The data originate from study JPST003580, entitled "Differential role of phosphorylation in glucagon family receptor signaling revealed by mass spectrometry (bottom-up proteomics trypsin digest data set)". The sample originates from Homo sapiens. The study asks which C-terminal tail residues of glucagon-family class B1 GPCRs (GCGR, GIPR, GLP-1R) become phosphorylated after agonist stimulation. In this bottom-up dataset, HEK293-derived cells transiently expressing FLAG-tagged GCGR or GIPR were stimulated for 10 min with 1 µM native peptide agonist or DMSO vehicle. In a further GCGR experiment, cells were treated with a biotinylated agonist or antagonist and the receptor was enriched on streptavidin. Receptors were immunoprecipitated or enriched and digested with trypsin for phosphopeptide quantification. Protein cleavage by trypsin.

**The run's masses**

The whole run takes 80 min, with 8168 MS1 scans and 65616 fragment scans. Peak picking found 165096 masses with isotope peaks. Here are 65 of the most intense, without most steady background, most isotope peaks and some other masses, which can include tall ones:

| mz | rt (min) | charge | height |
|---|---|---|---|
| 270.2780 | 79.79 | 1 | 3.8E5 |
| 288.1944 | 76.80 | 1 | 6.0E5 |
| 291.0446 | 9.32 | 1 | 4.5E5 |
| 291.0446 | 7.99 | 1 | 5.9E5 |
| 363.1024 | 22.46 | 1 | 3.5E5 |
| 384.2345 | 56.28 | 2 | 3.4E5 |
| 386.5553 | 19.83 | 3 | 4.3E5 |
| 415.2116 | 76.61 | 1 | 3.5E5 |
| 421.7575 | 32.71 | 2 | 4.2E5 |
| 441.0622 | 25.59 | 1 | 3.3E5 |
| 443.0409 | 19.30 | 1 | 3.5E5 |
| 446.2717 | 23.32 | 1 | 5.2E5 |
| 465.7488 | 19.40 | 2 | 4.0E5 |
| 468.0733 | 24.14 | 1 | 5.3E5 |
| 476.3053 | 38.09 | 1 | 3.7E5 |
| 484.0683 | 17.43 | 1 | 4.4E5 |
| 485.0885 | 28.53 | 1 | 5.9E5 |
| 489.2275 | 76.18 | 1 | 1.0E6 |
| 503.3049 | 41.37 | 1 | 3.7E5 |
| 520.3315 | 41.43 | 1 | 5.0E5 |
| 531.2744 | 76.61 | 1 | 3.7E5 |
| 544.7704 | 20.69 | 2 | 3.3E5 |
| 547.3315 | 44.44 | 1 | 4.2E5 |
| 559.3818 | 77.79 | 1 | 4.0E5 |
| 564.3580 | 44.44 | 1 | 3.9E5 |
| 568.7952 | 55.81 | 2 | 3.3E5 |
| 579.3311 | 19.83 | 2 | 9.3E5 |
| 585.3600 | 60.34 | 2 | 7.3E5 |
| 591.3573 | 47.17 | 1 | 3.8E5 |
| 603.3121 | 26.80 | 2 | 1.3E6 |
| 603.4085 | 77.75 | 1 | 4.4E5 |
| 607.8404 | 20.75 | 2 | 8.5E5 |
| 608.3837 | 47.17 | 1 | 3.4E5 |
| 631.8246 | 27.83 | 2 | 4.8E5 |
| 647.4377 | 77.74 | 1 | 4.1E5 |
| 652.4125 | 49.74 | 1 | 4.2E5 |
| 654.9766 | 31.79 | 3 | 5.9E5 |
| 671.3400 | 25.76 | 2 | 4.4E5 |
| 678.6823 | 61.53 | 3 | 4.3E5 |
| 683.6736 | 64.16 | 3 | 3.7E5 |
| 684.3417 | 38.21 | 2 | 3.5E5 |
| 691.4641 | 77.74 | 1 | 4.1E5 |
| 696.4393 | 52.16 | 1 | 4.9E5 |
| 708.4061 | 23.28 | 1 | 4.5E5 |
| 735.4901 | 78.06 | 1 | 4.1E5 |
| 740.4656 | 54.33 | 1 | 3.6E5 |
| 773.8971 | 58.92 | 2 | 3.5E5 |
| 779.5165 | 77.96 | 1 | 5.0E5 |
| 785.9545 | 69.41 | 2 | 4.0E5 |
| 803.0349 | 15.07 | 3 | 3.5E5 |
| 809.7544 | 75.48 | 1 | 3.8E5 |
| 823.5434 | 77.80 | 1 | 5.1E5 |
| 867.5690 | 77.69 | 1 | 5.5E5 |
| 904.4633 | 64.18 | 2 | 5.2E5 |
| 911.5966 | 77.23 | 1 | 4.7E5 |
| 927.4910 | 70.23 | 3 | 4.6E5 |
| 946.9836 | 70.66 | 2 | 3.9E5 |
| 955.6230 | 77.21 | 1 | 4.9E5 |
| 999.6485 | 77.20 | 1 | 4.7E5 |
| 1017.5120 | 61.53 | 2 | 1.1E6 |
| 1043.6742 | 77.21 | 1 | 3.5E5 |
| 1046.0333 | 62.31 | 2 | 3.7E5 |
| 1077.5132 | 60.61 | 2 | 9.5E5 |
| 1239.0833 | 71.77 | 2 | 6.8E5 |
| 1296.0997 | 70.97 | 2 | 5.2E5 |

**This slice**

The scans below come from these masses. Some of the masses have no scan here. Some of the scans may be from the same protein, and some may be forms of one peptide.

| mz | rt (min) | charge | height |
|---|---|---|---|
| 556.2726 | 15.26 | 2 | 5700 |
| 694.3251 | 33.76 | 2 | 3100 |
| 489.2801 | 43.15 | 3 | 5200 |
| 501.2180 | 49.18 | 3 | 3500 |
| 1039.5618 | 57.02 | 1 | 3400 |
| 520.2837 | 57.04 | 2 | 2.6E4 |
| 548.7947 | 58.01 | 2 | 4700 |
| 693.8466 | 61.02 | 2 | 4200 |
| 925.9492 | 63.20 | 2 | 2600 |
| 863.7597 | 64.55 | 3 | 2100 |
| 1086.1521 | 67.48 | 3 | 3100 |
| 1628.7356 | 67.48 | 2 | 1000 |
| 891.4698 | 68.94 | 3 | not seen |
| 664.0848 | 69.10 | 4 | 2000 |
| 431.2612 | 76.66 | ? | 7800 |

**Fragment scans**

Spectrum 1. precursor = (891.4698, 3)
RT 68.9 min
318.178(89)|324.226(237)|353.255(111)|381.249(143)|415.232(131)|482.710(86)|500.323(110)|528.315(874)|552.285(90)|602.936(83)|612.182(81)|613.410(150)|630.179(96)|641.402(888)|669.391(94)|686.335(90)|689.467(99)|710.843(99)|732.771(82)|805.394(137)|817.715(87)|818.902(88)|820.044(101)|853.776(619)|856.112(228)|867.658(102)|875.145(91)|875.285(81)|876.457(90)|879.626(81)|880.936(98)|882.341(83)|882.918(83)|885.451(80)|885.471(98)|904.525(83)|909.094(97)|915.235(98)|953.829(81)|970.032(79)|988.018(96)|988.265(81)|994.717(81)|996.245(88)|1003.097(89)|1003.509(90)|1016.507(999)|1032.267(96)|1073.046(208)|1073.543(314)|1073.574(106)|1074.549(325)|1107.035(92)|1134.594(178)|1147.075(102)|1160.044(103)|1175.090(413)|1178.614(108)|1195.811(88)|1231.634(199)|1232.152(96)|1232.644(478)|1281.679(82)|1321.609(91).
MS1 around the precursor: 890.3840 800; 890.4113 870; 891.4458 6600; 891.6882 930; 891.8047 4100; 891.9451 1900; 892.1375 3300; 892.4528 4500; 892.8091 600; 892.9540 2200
Candidate: IPIGFIPLGETSSLSH(cam)TLFAESGNK
Confidence in the match: 0.25
Lower-ranked matches: IPIGFIPLGE(cam)TSSLSHTLFAESGNK 0.05
Same sequence; the site is what is uncertain.
From: Acylglycerol kinase, mitochondrial (AGK, Q53H12), if the peptide is right
Marked peaks under the best match: y19(2+) 1016.507, b6 641.402, b5 528.315, y24(3+) 853.776, y22(2+) 1175.090, y20(2+) M+1 1073.543, b3 324.226, y20(2+) 1073.046, y23(2+) 1231.634, b21(2+) 1134.594, a6 613.410, b4 381.249, PIGF internal 415.232, a4 353.255, a5 500.323, p-H2O(3+) 885.471, y3 318.178, y16(2+) 882.918

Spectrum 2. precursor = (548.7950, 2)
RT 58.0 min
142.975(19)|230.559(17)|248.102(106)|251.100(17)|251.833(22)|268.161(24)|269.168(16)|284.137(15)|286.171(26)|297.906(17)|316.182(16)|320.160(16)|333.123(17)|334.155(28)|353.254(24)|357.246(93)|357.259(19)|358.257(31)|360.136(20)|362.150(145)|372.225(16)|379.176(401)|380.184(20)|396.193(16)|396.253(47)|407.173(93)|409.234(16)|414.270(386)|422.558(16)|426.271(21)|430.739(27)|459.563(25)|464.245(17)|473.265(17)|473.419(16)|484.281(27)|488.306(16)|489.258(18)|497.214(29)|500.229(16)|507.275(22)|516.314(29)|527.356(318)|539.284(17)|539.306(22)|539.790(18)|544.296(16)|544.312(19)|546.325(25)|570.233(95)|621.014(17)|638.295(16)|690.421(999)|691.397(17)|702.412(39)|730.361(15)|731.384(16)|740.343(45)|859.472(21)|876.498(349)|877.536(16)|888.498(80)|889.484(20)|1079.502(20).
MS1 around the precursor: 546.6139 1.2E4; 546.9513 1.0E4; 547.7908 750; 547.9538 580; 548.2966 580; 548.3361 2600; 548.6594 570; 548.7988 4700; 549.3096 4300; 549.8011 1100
Candidate: (cam)-YWYLGPLK
Confidence in the match: 0.90
From: Acylglycerol kinase, mitochondrial (AGK, Q53H12)
Marked peaks: y6 690.421, a2 379.176, y4 414.270, y7 876.498, y5 527.356, b3 570.233, y3 357.246, b2 407.173, b5 740.343, y7-NH3 859.472, p-H2O(2+) 539.790

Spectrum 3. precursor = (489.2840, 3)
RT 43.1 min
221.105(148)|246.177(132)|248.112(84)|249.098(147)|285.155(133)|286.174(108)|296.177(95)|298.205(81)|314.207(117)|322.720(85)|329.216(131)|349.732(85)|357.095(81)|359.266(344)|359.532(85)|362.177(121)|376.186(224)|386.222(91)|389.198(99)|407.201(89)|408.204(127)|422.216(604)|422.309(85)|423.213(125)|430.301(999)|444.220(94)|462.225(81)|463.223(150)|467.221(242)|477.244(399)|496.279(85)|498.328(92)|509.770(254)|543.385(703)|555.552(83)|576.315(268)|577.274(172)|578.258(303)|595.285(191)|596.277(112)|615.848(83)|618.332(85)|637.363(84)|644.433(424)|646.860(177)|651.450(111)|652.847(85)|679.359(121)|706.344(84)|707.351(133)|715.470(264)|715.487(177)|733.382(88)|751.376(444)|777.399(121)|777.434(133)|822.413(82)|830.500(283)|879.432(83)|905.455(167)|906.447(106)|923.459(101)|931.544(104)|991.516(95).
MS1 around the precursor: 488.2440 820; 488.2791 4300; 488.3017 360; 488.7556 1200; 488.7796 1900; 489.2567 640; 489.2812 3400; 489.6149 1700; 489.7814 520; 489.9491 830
Candidate: (cam)-VQHITDATLAIVK
Confidence in the match: 0.60
Lower-ranked matches: VQH(cam)ITDATLAIVK 0.05
Same sequence; the site is what is uncertain.
From: Acylglycerol kinase, mitochondrial (AGK, Q53H12), if the peptide is right
Marked peaks under the best match: y4 430.301, y5 543.385, b3 422.216, b6 751.376, y6 644.433, y3 359.266, y8 830.500, y7 715.470, b9-H2O(2+) 509.770, HITD internal 467.221, b6(2+) 376.186, y12-NH3(2+) 646.860, b8-H2O 905.455, b2 285.155, y2 246.177, y6-NH3(2+) 314.207, ATL internal 286.174, b8-NH3 906.447, y9 931.544, b8 923.459, y6(2+) 322.720, b5-H2O 618.332, y7-NH3(2+) 349.732, b7 822.413, b8(2+) 462.225

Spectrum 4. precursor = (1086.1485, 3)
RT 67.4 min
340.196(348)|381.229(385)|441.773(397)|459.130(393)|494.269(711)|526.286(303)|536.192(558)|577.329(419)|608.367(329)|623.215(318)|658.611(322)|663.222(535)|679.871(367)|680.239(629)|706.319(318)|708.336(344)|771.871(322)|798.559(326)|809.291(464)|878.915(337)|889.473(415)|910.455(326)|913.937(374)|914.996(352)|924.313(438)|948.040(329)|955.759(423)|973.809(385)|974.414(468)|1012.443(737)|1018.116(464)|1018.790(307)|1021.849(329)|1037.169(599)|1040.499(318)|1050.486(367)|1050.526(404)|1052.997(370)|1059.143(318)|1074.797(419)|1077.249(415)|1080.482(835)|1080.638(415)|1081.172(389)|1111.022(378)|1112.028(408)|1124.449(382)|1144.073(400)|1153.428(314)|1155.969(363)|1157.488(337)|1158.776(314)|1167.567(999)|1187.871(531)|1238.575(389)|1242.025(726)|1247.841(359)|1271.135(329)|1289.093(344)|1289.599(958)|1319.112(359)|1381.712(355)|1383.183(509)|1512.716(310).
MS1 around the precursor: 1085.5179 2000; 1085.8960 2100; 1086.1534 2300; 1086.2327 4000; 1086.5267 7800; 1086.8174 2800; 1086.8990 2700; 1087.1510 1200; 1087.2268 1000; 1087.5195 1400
Candidate: TLLSETETATSNALSGYHVEDLDEGSC(cam)NGW
Confidence in the match: 0.90
From: Probable helicase with zinc finger domain (HELZ, P42694)
Marked peaks: b24(2+) M+1 1289.599, p-NH3(3+) 1080.482, y23(2+) 1242.025, y6 680.239, y4 536.192, y6-NH3 663.222, y7 809.291, y8 924.313, b20(2+) 1052.997, y21(2+) 1155.969, b24(2+) 1289.093, y5 623.215, b5-H2O 526.286

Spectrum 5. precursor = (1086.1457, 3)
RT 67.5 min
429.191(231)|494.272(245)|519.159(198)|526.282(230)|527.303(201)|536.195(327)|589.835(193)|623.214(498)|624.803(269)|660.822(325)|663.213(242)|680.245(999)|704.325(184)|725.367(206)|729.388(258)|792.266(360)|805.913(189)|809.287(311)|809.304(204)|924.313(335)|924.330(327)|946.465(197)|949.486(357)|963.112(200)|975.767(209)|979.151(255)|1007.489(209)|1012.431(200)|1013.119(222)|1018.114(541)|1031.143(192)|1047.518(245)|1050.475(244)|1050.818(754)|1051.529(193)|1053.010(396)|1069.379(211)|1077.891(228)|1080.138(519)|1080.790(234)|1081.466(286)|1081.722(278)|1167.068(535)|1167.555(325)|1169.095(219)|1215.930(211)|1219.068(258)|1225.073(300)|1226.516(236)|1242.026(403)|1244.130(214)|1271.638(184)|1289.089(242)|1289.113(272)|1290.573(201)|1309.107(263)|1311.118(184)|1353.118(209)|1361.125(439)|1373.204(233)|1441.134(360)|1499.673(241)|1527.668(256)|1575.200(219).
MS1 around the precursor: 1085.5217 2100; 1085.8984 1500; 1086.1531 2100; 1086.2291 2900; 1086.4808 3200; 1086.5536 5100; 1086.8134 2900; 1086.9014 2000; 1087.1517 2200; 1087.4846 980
Same precursor as scan 4 and at about the same time. The peaks in common include that scan's b20(2+), b24(2+), y4, y5, y6, y7, y8 and y23(2+).
Candidate: TLLSETETATSNALSGYHVEDLDEGSC(cam)NGW
Confidence in the match: 0.90
From: Probable helicase with zinc finger domain (HELZ, P42694)
Marked peaks: y6 680.245, b22(2+) 1167.068, p-H2O(3+) 1080.138, y5 623.214, b26(2+) 1361.125, y23(2+) 1242.026, b20(2+) 1053.010, y7-NH3 792.266, b27(2+) 1441.134, y8 924.313, y4 536.195, y7 809.287, b25-NH3(2+) 1309.107, b10 1047.518, y6-NH3 663.213, b24(2+) 1289.089, b5-H2O 526.282, y4-NH3 519.159, b9 946.465

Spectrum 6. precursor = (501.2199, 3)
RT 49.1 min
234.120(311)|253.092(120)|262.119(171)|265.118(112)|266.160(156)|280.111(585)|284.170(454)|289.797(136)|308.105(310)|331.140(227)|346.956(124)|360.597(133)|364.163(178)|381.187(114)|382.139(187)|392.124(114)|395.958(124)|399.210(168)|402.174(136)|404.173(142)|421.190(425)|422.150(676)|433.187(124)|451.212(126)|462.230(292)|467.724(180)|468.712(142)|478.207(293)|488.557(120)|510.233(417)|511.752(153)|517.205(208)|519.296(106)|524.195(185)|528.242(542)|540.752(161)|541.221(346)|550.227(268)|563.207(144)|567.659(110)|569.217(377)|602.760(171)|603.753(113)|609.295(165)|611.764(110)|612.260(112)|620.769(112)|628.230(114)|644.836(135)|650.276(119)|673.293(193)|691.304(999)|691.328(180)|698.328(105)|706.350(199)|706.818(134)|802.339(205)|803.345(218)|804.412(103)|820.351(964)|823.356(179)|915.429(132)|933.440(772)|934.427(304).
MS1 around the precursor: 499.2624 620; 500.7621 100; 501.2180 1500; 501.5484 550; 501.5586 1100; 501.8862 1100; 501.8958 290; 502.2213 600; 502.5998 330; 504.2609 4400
Candidate: (cam)-GFC(cam)FLEYEDHK
Confidence in the match: 0.75
From: Heterogeneous nuclear ribonucleoprotein Q (SYNCRIP, O60506) (or a close relative), if the peptide is right
Marked peaks: y5 691.304, y6 820.351, y7 933.440, b3 422.150, FC(cam)-CO internal 280.111, y4 528.242, y2 284.170, C(cam)FL internal 421.190, y4-H2O 510.233, b4 569.217, a4 541.221, a2 234.120, FC(cam) internal 308.105, y6-H2O 802.339, y5-H2O 673.293, b2 262.119, y8(2+) 540.752, y2-H2O 266.160, y7-H2O 915.429, DH internal 253.092, y3-H2O 381.187, y9-NH3(2+) 612.260, y9(2+) 620.769, y9-H2O(2+) 611.764

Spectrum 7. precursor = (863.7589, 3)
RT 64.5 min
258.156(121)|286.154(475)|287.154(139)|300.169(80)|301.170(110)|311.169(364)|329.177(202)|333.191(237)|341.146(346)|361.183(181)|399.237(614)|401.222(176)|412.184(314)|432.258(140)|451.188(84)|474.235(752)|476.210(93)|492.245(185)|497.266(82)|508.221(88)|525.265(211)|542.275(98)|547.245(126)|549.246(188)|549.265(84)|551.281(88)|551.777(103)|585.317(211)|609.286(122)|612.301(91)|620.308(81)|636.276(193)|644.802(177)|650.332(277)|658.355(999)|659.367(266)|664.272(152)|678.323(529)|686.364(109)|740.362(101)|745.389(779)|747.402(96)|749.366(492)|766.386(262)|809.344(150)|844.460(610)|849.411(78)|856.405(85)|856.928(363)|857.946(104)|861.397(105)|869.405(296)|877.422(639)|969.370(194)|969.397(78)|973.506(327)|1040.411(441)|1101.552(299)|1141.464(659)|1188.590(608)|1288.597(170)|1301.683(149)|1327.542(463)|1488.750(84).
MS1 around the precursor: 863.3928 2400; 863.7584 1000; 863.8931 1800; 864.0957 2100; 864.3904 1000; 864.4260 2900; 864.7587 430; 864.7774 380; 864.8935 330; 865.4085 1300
Candidate: (cam)-LASYWAQPQDALSQEVSPEVWK
Confidence in the match: 0.75
From: Acylglycerol kinase, mitochondrial (AGK, Q53H12), if the peptide is right
Marked peaks: y5 658.355, y6 745.389, b4-H2O 474.235, b7 877.422, y7 844.460, y10 1188.590, b5 678.323, b6 749.366, VW internal 286.154, b3-H2O 311.169, y15(2+) 856.928, PQD internal 341.146, y8 973.506, PQDA internal 412.184, y9 1101.552, a5 650.332, y2 333.191, PQDAL internal 525.265, b3 329.177, YWAQ internal 549.246, b4 492.245, b11 1288.597, y11 1301.683, y3 432.258, y9(2+) M+1 551.777, y9-H2O(2+) 542.275, PQDALS internal 612.301, ASYW internal 508.221, y9(2+) 551.281

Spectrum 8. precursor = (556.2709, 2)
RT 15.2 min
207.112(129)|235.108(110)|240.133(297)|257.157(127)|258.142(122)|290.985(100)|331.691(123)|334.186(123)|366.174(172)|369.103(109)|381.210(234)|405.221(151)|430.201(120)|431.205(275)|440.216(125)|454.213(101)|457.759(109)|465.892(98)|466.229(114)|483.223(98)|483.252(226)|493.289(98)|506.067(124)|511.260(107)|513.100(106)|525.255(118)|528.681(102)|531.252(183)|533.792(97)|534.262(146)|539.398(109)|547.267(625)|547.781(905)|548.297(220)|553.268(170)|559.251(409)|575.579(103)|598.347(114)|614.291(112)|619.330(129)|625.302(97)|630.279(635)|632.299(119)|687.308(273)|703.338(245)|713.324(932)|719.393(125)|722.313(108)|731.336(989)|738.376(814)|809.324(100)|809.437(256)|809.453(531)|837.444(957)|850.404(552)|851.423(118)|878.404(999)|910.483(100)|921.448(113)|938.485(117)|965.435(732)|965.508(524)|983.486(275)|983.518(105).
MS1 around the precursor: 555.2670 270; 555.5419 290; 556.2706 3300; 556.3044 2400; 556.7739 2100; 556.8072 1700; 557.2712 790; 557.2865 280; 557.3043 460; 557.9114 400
Candidate: RTD(cam)EATFSK
Confidence in the match: 0.20
Lower-ranked matches: (cam)-RTDEATFSK 0.10
Same sequence; the site is what is uncertain.
From: Acylglycerol kinase, mitochondrial (AGK, Q53H12), if the peptide is right
Marked peaks under the best match: b7 878.404, b6 731.336, b6-H2O 713.324, b8 965.435, b5 630.279, p-H2O(2+) 547.267, a7 850.404, b4 559.251, a6 703.338, y3 381.210, a4 531.252, b6(2+) 366.174, b3 430.201, b8(2+) 483.223

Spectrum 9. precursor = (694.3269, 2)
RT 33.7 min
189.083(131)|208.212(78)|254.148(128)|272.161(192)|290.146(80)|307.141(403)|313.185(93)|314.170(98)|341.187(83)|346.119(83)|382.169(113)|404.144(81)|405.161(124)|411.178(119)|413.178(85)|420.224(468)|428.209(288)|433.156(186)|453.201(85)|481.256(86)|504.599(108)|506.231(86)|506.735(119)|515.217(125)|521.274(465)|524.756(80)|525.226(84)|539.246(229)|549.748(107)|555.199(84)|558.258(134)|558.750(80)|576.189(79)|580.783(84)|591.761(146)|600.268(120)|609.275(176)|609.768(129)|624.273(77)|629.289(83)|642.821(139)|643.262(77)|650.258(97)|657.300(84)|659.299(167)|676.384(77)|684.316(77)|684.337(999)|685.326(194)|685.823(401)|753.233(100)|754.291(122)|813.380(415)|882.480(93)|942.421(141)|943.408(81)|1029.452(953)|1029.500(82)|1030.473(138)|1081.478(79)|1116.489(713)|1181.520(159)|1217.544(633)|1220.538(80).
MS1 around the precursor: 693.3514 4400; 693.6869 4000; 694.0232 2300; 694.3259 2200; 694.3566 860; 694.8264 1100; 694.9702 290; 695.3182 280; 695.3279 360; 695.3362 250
Candidate: GITSSEEYTLC(cam)K
Confidence in the match: 0.99
From: Probable helicase with zinc finger domain (HELZ, P42694)
Marked peaks: y5 684.337, y8 1029.452, y9 1116.489, y10 1217.544, y3 420.224, y4 521.274, y6 813.380, y2 307.141, b5-H2O 428.209, p-H2O(2+) 685.326, b3 272.161, SSEE internal 433.156, y10(2+) 609.275, y7 942.421, b3-H2O 254.148, TSSE internal 405.161, y10-H2O(2+) 600.268, y9-H2O(2+) 549.748, y8-H2O(2+) 506.231, y11-NH3(2+) 657.300, b4-H2O 341.187, y9(2+) 558.750

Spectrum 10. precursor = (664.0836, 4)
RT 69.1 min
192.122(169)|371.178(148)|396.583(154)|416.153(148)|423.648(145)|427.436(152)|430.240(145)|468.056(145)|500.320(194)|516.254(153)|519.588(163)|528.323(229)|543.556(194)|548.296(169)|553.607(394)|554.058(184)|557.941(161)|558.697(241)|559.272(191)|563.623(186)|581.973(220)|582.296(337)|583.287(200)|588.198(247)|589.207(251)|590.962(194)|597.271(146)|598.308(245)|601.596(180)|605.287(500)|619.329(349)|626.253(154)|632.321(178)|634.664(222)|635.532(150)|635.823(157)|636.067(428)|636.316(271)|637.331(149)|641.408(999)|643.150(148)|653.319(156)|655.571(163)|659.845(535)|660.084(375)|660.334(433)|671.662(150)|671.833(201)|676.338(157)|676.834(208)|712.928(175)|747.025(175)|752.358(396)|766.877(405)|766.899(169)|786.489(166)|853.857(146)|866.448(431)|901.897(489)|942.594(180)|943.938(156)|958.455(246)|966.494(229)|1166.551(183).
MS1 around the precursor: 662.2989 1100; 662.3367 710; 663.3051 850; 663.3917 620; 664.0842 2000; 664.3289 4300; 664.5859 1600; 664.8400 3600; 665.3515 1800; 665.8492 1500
Candidate: IPIGFIPLGETSSLSHTLFAESGNK, carrying a calcium ion in place of two protons (+37.947 Da) at an undetermined site
Confidence in the match: 0.40
From: Acylglycerol kinase, mitochondrial (AGK, Q53H12), if the peptide is right
Marked peaks: b6 641.408, y6 605.287, y17(2+) 901.897, y7 752.358, y18(2+) 958.455, b5 528.323, y9 966.494, y17(3+) 601.596

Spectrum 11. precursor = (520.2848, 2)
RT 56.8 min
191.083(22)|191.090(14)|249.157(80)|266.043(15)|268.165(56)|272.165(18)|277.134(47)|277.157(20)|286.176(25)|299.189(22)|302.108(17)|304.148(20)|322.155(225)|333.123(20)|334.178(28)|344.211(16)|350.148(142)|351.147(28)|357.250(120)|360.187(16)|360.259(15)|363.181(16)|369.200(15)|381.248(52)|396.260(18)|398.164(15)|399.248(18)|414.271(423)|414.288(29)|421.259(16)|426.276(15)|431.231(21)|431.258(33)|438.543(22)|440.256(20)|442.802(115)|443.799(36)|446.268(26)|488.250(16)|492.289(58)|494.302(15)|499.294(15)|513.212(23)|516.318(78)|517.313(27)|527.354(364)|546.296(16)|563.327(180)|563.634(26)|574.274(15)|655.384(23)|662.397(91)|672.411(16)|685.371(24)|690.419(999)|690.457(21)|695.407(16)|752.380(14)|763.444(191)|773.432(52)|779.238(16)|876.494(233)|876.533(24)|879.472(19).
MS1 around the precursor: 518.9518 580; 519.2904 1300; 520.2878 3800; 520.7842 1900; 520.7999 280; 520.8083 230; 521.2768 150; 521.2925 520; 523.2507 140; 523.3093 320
Relative to scan 2, the neutral mass is about 57.02 Da lighter. The peaks in common include that scan's y3, y4, y5, y6 and y7. Shifted by that mass: that scan's b2 to 350.148, b3 to 513.212.
Candidate: YWYLGPLK
Confidence in the match: 0.99
From: Acylglycerol kinase, mitochondrial (AGK, Q53H12)
Marked peaks: y6 690.419, y4 414.271, y5 527.354, y7 876.494, a2 322.155, b2 350.148, y3 357.250, LGP internal 268.165, LGPL internal 381.248, YLG internal 334.178, b3 513.212, YLGP internal 431.231, y4-H2O 396.260

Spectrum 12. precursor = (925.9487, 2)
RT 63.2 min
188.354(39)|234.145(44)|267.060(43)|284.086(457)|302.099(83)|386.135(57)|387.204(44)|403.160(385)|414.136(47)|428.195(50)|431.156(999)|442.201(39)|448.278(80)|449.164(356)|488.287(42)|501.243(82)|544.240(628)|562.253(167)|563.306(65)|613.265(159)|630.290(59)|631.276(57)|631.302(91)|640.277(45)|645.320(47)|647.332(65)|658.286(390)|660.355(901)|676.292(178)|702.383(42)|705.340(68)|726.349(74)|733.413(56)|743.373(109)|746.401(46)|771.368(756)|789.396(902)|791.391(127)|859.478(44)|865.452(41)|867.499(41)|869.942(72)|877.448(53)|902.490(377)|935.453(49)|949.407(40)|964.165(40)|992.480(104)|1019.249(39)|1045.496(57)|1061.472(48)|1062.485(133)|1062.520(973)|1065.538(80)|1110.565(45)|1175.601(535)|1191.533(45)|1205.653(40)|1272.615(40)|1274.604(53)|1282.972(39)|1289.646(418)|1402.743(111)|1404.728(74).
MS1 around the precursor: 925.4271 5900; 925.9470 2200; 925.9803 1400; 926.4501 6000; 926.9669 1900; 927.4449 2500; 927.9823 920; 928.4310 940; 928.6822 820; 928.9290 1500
Candidate: (cam)-EDFLNIC(cam)IEPDTISK
Confidence in the match: 0.40
Lower-ranked matches: ED(cam)FLNIC(cam)IEPDTISK 0.20; E(cam)DFLNIC(cam)IEPDTISK 0.15
Same sequence; the site is what is uncertain.
From: Acylglycerol kinase, mitochondrial (AGK, Q53H12), if the peptide is right
Marked peaks under the best match: b3-H2O 431.156, y9 1062.520, y7 789.396, y6 660.355, b6-H2O 771.368, b4-H2O 544.240, y10 1175.601, b2-H2O 284.086, y11 1289.646, b5-H2O 658.286, y8 902.490, b3 449.164, b5 676.292, b4 562.253, b8 1062.485, y12 1402.743, b2 302.099, y4 448.278, y5 563.306, y9-NH3 1045.496, y11(2+) 645.320, b9 1191.533, IC(cam)I internal 387.204, y2 234.145, FLNI internal 488.287, y11-NH3 1272.615, b7 949.407

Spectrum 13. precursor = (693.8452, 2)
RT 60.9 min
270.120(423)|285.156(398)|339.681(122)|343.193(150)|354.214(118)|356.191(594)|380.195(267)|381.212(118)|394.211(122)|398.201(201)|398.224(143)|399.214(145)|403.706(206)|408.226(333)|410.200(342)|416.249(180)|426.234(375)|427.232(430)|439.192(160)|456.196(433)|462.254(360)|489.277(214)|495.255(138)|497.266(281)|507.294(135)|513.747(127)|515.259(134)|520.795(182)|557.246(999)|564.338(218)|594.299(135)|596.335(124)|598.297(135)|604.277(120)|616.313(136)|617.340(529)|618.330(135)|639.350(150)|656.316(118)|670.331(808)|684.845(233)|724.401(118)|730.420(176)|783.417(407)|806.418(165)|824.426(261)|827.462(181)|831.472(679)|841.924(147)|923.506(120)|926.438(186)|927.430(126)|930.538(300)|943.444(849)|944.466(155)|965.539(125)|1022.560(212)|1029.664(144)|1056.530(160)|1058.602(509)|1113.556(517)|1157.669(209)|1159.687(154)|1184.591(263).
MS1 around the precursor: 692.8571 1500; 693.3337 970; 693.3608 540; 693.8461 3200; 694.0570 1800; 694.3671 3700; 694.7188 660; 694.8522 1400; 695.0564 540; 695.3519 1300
Candidate: TTAGLC(cam)LLTWGGH
Confidence in the match: 0.99
From: Acylglycerol kinase, mitochondrial (AGK, Q53H12)
Marked peaks: y5 557.246, y8 943.444, y6 670.331, y10 1113.556, y4 456.196, y3 270.120, y7 783.417, b5-H2O 426.234, y11 1184.591, p-H2O(2+) 684.845, y9 1056.530, b6 604.277

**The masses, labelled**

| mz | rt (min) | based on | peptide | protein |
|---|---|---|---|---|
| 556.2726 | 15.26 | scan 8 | RTD(cam)EATFSK (only a guess) | AGK, if the peptide is right |
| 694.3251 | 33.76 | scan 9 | GITSSEEYTLC(cam)K | HELZ |
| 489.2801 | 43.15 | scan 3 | (cam)-VQHITDATLAIVK (uncertain) | AGK, if the peptide is right |
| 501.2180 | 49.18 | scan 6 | (cam)-GFC(cam)FLEYEDHK (uncertain) | SYNCRIP (or a close relative), if the peptide is right |
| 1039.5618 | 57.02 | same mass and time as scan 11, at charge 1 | YWYLGPLK | AGK |
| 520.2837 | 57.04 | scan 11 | YWYLGPLK | AGK |
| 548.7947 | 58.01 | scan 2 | (cam)-YWYLGPLK | AGK |
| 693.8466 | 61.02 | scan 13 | TTAGLC(cam)LLTWGGH | AGK |
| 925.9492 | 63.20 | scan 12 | (cam)-EDFLNIC(cam)IEPDTISK (only a guess) | AGK, if the peptide is right |
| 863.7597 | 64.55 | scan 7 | (cam)-LASYWAQPQDALSQEVSPEVWK (uncertain) | AGK, if the peptide is right |
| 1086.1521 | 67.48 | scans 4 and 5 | TLLSETETATSNALSGYHVEDLDEGSC(cam)NGW | HELZ |
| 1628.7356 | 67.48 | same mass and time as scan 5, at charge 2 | TLLSETETATSNALSGYHVEDLDEGSC(cam)NGW | HELZ |
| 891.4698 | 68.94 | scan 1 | IPIGFIPLGETSSLSH(cam)TLFAESGNK (only a guess) | AGK, if the peptide is right |
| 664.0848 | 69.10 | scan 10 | IPIGFIPLGETSSLSHTLFAESGNK + a calcium ion in place of two protons (+37.947 Da) (site open) (only a guess) | AGK, if the peptide is right |
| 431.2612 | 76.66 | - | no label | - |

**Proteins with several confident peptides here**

- Scans 2, 11 and 13: 2 peptides of Acylglycerol kinase, mitochondrial (AGK, Q53H12). These scans cover residues 15-27 and 224-231 of its 422 residues. Scans 1, 3, 7, 8, 10 and 12 may belong here too.
- Scans 4, 5 and 9: 2 peptides of Probable helicase with zinc finger domain (HELZ, P42694). These scans cover residues 137-166 and 174-185 of its 1942 residues.